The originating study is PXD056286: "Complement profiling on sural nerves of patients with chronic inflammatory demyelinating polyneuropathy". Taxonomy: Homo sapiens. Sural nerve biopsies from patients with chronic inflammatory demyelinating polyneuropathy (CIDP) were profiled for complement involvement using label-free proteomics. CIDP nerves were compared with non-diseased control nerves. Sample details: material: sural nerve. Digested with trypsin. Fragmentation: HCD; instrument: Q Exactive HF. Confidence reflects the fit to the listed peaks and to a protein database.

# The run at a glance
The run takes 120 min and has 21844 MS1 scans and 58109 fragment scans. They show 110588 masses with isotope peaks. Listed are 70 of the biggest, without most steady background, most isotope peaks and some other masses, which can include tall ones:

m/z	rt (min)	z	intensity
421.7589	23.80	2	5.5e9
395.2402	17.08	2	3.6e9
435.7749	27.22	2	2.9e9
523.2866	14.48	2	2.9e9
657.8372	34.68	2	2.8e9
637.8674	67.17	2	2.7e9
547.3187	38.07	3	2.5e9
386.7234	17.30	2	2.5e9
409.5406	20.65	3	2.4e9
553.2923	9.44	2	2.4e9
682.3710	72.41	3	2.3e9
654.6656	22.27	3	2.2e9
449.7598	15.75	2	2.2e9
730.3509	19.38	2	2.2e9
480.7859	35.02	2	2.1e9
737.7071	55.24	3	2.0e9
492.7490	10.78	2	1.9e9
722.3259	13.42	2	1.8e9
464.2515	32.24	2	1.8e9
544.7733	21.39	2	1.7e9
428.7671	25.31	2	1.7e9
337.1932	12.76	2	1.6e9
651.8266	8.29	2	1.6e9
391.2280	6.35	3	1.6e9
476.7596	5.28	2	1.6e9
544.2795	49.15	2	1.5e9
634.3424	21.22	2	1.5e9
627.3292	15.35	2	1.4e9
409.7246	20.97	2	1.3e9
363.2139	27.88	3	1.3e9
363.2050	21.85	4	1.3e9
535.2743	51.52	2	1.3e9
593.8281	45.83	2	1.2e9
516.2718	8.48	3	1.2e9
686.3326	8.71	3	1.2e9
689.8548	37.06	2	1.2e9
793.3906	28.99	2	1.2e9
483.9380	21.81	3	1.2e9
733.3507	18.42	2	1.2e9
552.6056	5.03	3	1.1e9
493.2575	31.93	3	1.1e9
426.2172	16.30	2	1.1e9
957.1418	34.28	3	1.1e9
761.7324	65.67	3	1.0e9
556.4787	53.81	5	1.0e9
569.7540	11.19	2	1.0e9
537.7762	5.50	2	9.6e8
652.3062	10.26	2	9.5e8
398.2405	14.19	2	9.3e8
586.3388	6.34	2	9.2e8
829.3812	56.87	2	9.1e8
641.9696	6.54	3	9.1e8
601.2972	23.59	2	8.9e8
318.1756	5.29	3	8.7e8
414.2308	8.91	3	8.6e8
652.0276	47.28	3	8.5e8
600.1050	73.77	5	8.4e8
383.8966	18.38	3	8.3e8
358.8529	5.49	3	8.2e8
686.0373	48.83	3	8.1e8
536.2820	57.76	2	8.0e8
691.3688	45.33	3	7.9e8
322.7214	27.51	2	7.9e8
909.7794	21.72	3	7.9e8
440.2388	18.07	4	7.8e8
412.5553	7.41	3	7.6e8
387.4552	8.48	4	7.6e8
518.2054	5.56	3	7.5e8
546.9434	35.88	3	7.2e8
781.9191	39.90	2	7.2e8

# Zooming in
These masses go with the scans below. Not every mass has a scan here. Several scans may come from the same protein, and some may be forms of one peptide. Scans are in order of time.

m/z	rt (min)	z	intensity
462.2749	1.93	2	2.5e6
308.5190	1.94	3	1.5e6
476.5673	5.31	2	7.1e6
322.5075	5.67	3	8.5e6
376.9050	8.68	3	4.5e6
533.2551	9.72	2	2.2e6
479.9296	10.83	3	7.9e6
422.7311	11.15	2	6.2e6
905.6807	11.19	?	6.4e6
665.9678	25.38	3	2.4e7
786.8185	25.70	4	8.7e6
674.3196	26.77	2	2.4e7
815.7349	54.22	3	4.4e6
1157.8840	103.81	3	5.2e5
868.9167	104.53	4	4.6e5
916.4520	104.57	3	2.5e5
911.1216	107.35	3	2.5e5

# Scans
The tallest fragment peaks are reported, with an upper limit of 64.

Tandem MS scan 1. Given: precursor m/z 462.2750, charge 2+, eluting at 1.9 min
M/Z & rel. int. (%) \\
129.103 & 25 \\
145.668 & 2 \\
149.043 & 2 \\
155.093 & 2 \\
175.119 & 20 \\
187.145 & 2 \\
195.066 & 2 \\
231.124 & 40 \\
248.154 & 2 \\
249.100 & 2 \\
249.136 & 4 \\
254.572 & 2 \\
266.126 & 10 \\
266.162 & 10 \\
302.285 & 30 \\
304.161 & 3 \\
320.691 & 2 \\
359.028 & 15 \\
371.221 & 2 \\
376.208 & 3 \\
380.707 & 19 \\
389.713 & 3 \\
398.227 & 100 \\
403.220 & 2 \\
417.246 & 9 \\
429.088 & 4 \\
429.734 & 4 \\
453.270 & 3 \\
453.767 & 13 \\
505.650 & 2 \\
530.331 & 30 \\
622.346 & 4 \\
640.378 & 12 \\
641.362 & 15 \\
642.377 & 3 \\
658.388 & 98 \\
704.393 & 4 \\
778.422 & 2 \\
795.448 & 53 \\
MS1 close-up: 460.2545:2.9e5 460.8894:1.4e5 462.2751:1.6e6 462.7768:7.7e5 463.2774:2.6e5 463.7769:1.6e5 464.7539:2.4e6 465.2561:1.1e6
Interpreted peaks:
175.119 → y1
304.161 → y2
417.246 → y3
530.331 → y4
658.388 → y5
795.448 → y6
398.227 → y6^2
266.162 → b2
640.378 → y5-18
641.362 → y5-17
320.691 → y5-18^2
778.422 → y6-17
389.713 → y6-17^2
248.154 → b2-18
249.136 → b2-17
376.208 → b3-18
453.270 → precursor-18^2
266.126 → HQ internal
Candidate peptides:
* KHQLLER (confidence 99%)
From: Spectrin alpha chain, erythrocytic 1 (SPTA1, P02549)

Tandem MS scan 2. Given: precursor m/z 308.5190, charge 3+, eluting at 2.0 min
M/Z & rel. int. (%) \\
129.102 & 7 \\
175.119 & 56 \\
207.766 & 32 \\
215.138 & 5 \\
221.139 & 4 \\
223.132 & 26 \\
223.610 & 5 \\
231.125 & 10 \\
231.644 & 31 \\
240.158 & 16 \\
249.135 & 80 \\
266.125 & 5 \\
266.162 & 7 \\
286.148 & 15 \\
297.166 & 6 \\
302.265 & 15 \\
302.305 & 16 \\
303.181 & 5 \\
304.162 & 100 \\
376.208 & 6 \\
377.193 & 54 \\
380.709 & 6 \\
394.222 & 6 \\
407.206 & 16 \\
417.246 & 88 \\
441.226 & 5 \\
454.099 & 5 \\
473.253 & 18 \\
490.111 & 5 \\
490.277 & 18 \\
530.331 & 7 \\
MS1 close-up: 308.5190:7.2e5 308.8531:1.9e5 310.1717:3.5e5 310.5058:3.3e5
The same neutral mass as scan 1, at another charge and at about the same time. Shared peaks include scan 1's b2, y1, y2, y3 and y4.
Interpreted peaks:
175.119 → y1
304.162 → y2
417.246 → y3
530.331 → y4
266.162 → b2
394.222 → b3
286.148 → y2-18
249.135 → b2-17
376.208 → b3-18
377.193 → b3-17
490.277 → b4-17
266.125 → HQ internal
Candidate peptides:
* KHQLLER (confidence 99%)
From: Spectrin alpha chain, erythrocytic 1 (SPTA1, P02549)

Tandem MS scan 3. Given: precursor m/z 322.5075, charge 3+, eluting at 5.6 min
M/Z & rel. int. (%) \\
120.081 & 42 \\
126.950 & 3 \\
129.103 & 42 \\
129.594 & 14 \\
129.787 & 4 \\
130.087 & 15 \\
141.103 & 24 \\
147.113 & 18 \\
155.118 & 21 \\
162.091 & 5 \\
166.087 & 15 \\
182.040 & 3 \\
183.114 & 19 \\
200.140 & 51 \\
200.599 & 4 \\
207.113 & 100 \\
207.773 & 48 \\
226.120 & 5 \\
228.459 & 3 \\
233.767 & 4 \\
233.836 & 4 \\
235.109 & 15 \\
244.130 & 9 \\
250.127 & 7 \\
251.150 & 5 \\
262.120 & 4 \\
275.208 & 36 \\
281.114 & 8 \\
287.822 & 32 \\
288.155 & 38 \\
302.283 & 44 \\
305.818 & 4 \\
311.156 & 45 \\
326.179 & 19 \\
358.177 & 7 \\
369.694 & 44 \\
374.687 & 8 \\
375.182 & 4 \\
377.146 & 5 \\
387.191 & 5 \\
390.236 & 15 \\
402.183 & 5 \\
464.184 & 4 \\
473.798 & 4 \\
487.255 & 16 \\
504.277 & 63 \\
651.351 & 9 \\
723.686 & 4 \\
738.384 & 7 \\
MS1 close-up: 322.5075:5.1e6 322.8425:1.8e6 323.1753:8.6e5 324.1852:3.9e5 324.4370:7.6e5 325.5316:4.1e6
Interpreted peaks:
147.113 → y1
275.208 → y2
390.236 → y3
504.277 → y4
651.351 → y5
326.179 → y5^2
738.384 → y6
369.694 → y6^2
129.103 → y1-18
130.087 → y1-17
129.594 → y2-17^2
487.255 → y4-17
244.130 → y4-17^2
200.140 → a2
377.146 → FND internal
120.081 → imm(F)
Candidate peptides:
* NISFNDKK (confidence 99%)
From: Moesin (MSN, P26038) (or a close relative)

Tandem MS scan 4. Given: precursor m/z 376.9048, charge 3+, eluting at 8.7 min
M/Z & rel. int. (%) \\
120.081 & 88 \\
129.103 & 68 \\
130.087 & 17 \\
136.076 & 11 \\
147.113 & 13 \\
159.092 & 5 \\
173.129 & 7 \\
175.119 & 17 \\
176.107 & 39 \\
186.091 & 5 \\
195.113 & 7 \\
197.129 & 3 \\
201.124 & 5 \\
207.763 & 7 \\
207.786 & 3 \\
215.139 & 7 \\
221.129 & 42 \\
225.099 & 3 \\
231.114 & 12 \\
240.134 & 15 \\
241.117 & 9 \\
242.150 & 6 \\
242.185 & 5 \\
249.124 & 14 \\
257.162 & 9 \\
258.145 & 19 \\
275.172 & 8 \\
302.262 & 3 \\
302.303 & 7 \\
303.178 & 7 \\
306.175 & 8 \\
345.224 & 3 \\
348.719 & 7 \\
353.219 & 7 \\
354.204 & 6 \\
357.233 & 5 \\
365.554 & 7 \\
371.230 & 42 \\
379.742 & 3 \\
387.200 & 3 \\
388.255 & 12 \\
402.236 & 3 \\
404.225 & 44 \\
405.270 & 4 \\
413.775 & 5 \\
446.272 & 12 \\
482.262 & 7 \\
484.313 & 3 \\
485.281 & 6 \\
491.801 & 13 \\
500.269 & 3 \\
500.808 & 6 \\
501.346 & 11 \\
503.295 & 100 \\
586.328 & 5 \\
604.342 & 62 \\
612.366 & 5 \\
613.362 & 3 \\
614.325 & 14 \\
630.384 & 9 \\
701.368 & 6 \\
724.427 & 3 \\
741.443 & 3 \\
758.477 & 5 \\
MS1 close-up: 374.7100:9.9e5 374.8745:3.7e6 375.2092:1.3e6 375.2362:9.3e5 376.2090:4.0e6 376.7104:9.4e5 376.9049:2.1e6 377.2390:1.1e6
Interpreted peaks:
147.113 → y1
275.172 → y2
388.255 → y3
501.346 → y4
630.384 → y5
758.477 → y6
379.742 → y6^2
500.808 → y8^2
258.145 → b2
371.230 → b3
491.801 → b8^2
129.103 → y1-18
130.087 → y1-17
257.162 → y2-18
484.313 → y4-17
612.366 → y5-18
613.362 → y5-17
240.134 → b2-18
241.117 → b2-17
353.219 → b3-18
354.204 → b3-17
306.175 → b5-17^2
724.427 → b6-17
500.269 → ELKE internal
Candidate peptides:
* KELKELIQK (confidence 99%)
From: Protein S100-A6 (S100A6, P06703)

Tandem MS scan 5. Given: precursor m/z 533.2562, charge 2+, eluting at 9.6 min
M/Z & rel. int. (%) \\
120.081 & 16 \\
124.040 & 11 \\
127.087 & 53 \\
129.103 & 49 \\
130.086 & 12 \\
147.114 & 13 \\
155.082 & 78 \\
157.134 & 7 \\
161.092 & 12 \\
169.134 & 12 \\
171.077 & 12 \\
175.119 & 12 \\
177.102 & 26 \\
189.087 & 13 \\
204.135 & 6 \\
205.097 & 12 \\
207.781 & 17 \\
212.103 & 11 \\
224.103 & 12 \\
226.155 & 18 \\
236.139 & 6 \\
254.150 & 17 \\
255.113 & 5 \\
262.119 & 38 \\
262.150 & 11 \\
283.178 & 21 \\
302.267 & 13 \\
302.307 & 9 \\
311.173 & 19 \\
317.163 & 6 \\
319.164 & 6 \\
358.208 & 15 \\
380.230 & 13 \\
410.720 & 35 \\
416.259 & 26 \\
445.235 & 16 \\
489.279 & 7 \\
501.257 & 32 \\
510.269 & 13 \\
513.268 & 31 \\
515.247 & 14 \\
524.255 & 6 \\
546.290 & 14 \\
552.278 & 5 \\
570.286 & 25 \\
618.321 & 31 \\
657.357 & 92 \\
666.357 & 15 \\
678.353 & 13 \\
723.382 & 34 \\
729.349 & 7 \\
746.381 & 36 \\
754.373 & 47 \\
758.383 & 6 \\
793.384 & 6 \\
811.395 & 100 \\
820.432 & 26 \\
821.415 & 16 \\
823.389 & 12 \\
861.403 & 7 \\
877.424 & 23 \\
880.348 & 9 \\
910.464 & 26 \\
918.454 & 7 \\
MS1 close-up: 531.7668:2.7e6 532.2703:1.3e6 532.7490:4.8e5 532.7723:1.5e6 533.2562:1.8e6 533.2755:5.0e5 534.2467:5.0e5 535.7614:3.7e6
Interpreted peaks:
175.119 → y1
262.150 → y2
489.279 → y4
618.321 → y5
746.381 → y6
877.424 → y7
189.087 → b2
236.139 → y4-18^2
729.349 → y6-17
171.077 → b2-18
161.092 → a2
Candidate peptides:
* STMQELNSR (confidence 90%)
From: Keratin, type I cytoskeletal 9 (KRT9, P35527) (or a close relative), a common contaminant

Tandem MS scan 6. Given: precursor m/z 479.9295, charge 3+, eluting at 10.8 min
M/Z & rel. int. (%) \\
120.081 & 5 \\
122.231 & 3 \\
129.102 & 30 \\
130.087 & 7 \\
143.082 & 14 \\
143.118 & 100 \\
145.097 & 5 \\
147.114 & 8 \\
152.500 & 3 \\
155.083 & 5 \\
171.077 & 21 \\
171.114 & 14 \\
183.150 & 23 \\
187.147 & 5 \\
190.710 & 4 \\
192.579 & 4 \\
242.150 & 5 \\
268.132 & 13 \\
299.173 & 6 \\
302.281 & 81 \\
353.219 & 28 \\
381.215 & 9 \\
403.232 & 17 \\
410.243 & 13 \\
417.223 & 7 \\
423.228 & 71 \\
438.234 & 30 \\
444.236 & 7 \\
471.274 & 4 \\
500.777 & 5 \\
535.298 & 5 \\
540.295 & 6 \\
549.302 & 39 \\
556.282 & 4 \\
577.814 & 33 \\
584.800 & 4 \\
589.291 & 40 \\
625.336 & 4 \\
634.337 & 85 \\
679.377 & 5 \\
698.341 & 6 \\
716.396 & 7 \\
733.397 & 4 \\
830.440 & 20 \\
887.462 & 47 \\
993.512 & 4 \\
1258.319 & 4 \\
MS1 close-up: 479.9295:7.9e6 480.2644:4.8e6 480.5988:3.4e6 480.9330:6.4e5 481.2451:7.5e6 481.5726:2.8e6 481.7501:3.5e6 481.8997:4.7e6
Interpreted peaks:
147.114 → y1
403.232 → y4
589.291 → y6
830.440 → y8
887.462 → y9
444.236 → y9^2
500.777 → y10^2
549.302 → y11^2
577.814 → y12^2
634.337 → y13^2
423.228 → y13^3
171.114 → b2
438.234 → b5
129.102 → y1-18
130.087 → y1-17
540.295 → y11-18^2
625.336 → y13-18^2
143.118 → a2
410.243 → a5
143.082 → P(ox)G-28 internal
155.083 → GP internal
171.077 → P(ox)G internal
242.150 → P(ox)K internal
268.132 → P(ox)GP internal
299.173 → GP(ox)K internal
381.215 → LP(ox)GP internal
Candidate peptides:
* GLP(ox)GPIGP(ox)KGEAGQK (confidence 75%)
From: Collagen alpha-1(VIII) chain (COL8A1, P27658), if the peptide is right

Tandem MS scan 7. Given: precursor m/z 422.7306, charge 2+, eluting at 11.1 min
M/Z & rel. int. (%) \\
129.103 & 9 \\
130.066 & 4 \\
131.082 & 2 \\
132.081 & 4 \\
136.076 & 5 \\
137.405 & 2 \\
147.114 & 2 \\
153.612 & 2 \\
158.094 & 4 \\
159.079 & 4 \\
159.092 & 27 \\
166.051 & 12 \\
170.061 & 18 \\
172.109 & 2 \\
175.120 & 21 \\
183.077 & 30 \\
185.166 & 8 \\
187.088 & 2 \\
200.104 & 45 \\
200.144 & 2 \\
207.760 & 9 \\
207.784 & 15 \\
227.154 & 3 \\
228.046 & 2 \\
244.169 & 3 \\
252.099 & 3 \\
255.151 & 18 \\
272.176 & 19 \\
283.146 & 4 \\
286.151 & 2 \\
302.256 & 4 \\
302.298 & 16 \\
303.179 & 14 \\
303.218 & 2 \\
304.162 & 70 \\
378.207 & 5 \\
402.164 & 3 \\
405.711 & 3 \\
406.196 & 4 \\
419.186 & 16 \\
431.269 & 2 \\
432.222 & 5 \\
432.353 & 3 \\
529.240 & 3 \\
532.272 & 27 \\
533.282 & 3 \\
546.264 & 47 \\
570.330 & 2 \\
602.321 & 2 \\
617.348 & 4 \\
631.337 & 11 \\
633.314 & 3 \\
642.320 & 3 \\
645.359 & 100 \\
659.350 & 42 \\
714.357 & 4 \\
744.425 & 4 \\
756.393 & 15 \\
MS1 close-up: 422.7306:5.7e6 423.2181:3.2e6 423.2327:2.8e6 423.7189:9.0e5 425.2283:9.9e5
Interpreted peaks:
175.120 → y1
304.162 → y2
419.186 → y3
532.272 → y4
645.359 → y5
200.104 → b2
158.094 → y1-17
286.151 → y2-18
402.164 → y3-17
756.393 → y6-17
378.207 → y6-18^2
183.077 → b2-17
172.109 → a2
Candidate peptides:
* AQLIDER (confidence 99%)
From: Spectrin alpha chain, erythrocytic 1 (SPTA1, P02549) (or a close relative)

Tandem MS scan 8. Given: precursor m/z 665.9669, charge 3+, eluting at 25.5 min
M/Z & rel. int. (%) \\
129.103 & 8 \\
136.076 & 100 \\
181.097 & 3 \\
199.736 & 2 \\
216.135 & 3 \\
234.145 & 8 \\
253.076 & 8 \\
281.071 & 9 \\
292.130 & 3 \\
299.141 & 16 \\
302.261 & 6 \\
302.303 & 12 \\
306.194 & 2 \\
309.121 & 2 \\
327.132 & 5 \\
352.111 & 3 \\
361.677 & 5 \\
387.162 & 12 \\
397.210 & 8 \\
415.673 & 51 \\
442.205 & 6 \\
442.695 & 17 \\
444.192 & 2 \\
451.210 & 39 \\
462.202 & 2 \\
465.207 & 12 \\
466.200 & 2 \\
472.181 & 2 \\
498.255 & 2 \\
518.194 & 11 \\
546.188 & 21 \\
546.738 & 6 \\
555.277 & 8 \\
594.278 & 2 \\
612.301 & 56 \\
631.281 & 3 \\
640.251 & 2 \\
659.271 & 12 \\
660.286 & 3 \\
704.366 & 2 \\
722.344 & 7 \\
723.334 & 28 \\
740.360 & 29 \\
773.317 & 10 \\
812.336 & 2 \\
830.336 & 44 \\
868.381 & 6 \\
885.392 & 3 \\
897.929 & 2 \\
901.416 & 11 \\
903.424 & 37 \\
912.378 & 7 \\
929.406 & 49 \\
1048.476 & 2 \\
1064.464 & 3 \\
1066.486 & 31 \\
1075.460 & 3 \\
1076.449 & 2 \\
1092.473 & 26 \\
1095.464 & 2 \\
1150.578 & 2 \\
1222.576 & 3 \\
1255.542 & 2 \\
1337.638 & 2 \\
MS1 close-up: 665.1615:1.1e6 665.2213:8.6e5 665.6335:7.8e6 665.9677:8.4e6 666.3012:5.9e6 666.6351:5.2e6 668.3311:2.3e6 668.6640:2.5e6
Interpreted peaks: none made
Candidate peptides: unknown

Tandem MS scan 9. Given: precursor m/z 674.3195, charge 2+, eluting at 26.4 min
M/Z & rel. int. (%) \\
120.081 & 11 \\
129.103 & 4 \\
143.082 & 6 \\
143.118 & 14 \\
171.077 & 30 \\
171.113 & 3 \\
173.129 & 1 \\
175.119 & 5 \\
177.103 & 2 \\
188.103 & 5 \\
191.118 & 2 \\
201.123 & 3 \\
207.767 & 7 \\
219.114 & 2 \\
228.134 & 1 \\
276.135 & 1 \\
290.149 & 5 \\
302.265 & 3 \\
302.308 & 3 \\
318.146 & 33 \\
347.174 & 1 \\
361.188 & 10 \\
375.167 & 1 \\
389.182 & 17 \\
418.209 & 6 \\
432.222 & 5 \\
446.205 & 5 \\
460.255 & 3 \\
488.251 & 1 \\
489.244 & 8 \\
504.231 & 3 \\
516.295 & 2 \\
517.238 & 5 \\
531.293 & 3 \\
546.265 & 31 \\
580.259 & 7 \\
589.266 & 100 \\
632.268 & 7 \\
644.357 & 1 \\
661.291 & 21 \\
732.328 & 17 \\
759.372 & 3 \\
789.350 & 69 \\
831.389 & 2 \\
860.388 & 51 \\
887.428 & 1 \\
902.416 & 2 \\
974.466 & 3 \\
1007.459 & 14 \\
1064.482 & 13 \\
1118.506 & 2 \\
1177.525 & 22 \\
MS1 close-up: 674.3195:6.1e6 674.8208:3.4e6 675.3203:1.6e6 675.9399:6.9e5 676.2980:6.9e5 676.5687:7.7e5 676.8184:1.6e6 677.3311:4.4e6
Interpreted peaks: none made
Candidate peptides: not identified

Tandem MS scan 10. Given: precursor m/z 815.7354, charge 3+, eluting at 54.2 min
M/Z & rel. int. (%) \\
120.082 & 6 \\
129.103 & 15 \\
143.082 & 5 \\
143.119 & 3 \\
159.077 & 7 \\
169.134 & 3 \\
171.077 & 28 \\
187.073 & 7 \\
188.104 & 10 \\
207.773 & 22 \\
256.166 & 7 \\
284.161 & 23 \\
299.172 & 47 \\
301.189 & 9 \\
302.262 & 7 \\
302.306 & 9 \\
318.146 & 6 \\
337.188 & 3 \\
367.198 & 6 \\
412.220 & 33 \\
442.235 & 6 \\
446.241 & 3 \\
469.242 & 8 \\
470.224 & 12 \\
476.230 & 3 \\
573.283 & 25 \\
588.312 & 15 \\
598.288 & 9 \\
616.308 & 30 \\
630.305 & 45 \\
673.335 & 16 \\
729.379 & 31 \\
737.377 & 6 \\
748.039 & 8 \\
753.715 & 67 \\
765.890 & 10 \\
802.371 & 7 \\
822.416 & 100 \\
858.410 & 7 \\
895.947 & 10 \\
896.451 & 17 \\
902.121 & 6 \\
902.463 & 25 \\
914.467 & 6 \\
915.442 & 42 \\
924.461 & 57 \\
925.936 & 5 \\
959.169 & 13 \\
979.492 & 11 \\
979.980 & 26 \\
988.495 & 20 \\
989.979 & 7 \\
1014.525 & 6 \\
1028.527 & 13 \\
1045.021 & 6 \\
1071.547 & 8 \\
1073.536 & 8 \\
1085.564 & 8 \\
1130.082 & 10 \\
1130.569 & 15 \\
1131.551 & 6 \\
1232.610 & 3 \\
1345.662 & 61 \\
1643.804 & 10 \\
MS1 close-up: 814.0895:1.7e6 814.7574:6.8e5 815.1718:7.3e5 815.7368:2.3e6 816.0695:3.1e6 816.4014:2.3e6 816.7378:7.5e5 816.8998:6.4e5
Interpreted peaks:
476.230 → y4
573.283 → y5
630.305 → y6
729.379 → y7
858.410 → y8
915.442 → y9
1028.527 → y10
1232.610 → y12
1345.662 → y13
673.335 → y13^2
737.377 → y14^2
1643.804 → y16
822.416 → y16^2
895.947 → y17^2
924.461 → y18^2
988.495 → y19^2
1045.021 → y20^2
1073.536 → y21^2
1130.082 → y22^2
753.715 → y22^3
187.073 → b2
470.224 → b5
598.288 → b6
802.371 → b8
765.890 → b15^2
979.492 → y19-18^2
979.980 → y19-17^2
159.077 → a2
143.082 → P(ox)G-28 internal
171.077 → P(ox)G internal
284.161 → P(ox)GL internal
299.172 → GLQ internal
318.146 → GFP(ox) internal
367.198 → VGPP(ox) internal
412.220 → P(ox)GLQ internal
446.241 → LQGF internal
469.242 → P(ox)GLQG internal
616.308 → P(ox)GLQGF internal
120.082 → imm(F)
896.451 → y17^2 13C
Candidate peptides:
* GEP(ox)GLQGFP(ox)GKP(ox)GFLGEVGPP(ox)GMR (confidence 60%)
* GEP(ox)GLQGFP(ox)GKP(ox)GFLGEVGPPGM(ox)R (confidence 10%)
From: Collagen alpha-1(VIII) chain (COL8A1, P27658), if the peptide is right

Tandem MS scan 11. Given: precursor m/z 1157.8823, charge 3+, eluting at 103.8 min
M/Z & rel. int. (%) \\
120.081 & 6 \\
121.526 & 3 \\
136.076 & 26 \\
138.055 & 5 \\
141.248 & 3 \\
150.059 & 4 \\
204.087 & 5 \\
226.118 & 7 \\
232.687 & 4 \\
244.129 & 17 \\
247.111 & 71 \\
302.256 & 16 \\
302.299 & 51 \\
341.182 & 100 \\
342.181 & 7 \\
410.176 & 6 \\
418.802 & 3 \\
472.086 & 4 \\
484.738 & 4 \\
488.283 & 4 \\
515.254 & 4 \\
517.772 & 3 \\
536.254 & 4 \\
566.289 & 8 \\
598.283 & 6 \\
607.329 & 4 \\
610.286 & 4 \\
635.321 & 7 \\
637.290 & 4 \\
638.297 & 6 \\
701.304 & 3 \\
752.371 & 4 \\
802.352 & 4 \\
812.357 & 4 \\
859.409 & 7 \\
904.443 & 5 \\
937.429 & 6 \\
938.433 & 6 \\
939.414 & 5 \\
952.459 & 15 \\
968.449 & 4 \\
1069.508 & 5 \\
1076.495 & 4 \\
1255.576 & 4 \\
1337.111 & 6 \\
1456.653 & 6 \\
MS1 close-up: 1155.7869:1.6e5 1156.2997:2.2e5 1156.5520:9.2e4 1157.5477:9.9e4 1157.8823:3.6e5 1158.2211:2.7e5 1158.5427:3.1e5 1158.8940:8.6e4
Interpreted peaks:
150.059 → y1
247.111 → y2
410.176 → y3
488.283 → b4
635.321 → b5
1076.495 → b9
1337.111 → b25^2
607.329 → a5
536.254 → FLQM(ox) internal
120.081 → imm(F)
136.076 → imm(Y)
Candidate peptides:
* VFLQM(ox)PSEQAAGLYAGQ(deam)YVHSSFSGYLLYPM (confidence 25%)
* VFLQM(ox)PSEQAAGLYAGQYVHSSFSGYLLYPM as its M+1 isotope (confidence 20%)
* VFLQM(ox)PSEQ(deam)AAGLYAGQYVHSSFSGYLLYPM (confidence 15%)
From: Collagen alpha-1(VIII) chain (COL8A1, P27658), if the peptide is right

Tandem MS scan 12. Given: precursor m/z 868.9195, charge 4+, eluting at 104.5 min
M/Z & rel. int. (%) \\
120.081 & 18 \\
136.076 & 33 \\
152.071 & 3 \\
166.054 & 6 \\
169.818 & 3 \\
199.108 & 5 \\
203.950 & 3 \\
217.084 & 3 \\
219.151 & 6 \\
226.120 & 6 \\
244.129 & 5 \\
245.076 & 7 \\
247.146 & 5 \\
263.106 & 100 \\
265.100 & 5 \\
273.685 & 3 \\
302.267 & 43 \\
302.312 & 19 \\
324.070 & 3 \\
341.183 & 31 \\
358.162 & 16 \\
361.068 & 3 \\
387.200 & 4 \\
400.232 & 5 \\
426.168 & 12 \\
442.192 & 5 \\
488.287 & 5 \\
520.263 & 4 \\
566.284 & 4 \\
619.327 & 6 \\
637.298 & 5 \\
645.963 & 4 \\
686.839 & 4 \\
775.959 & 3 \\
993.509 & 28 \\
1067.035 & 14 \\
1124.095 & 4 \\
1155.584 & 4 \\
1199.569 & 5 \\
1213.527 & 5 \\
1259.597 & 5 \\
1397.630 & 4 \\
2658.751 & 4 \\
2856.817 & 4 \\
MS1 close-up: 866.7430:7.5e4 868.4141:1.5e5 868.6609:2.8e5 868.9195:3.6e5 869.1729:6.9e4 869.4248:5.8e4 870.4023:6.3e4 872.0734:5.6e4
Interpreted peaks:
166.054 → y1
263.106 → y2
426.168 → y3
247.146 → b2
488.287 → b4
619.327 → b5
1259.597 → b12
199.108 → y2-64
219.151 → a2
217.084 → SE internal
442.192 → PSEQ internal
120.081 → imm(F)
136.076 → imm(Y)
Candidate peptides:
* VFLQMPSEQAAGLYAGQYVHSSFSGYLLYPM(ox) as its M+2 isotope (confidence 55%)
From: Collagen alpha-1(VIII) chain (COL8A1, P27658), if the peptide is right

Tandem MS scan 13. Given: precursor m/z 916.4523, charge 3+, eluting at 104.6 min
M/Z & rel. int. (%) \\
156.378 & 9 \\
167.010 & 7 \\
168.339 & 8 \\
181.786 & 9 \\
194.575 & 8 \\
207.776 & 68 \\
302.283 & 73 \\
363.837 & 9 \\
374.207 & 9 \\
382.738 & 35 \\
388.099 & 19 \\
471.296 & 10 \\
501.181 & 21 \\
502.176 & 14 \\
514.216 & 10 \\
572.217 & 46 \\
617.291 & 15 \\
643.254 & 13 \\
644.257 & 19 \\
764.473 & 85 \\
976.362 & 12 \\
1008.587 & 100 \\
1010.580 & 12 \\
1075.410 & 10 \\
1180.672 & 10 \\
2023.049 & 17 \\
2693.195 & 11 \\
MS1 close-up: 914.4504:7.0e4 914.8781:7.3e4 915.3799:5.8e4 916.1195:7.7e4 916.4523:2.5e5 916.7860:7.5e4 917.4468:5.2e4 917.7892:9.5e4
Interpreted peaks:
471.296 → y5
764.473 → y8
382.738 → y8^2
1008.587 → y10
1180.672 → y12
617.291 → PAFTAE internal
Candidate peptides:
* N(deam)GGPAYEM(ox)PAFTAELTAPFPPVGAPVK as its M+1 isotope (confidence 60%)
From: Collagen alpha-1(VIII) chain (COL8A1, P27658), if the peptide is right

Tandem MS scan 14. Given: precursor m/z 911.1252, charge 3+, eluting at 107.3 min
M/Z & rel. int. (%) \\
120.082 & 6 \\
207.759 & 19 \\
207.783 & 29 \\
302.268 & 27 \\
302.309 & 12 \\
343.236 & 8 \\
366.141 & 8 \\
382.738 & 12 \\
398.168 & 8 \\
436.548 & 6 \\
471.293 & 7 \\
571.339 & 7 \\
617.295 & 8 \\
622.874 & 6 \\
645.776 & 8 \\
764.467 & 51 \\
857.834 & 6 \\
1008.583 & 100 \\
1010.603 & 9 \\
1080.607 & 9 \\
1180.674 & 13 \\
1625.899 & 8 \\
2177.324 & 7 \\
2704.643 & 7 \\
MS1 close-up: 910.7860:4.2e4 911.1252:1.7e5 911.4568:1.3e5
Interpreted peaks:
343.236 → y3
471.293 → y5
764.467 → y8
382.738 → y8^2
1008.583 → y10
1180.674 → y12
398.168 → b5
617.295 → PAFTAE internal
120.082 → imm(F)
Candidate peptides:
* N(deam)GGPAYEMPAFTAELTAPFPPVGAPVK as its M+1 isotope (confidence 60%)
From: Collagen alpha-1(VIII) chain (COL8A1, P27658), if the peptide is right

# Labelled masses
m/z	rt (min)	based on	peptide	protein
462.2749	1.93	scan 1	KHQLLER	SPTA1
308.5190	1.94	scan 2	KHQLLER	SPTA1
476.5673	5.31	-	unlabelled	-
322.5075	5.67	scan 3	NISFNDKK	MSN (or a close relative)
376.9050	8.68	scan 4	KELKELIQK	S100A6
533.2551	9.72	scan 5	STMQELNSR	KRT9 (or a close relative), a contaminant
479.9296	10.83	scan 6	GLP(ox)GPIGP(ox)KGEAGQK (uncertain)	COL8A1, if the peptide is right
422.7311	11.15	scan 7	AQLIDER	SPTA1 (or a close relative)
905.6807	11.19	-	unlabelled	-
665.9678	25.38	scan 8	unlabelled	-
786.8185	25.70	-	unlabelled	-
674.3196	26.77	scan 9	unlabelled	-
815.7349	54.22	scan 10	GEP(ox)GLQGFP(ox)GKP(ox)GFLGEVGPP(ox)GMR (uncertain)	COL8A1, if the peptide is right
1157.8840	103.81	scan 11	VFLQM(ox)PSEQAAGLYAGQ(deam)YVHSSFSGYLLYPM (only a guess)	COL8A1, if the peptide is right
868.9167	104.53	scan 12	VFLQMPSEQAAGLYAGQYVHSSFSGYLLYPM(ox) as its M+2 isotope (uncertain)	COL8A1, if the peptide is right
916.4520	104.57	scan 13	N(deam)GGPAYEM(ox)PAFTAELTAPFPPVGAPVK as its M+1 isotope (uncertain)	COL8A1, if the peptide is right
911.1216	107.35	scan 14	N(deam)GGPAYEMPAFTAELTAPFPPVGAPVK as its M+1 isotope (uncertain)	COL8A1, if the peptide is right

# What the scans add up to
- Scans 1, 2 and 7: 2 peptides of Spectrin alpha chain, erythrocytic 1 (SPTA1, P02549). These scans cover residues 1487-1493 and 1648-1654 of its 2419 residues. 1 of the peptides could also come from a close relative.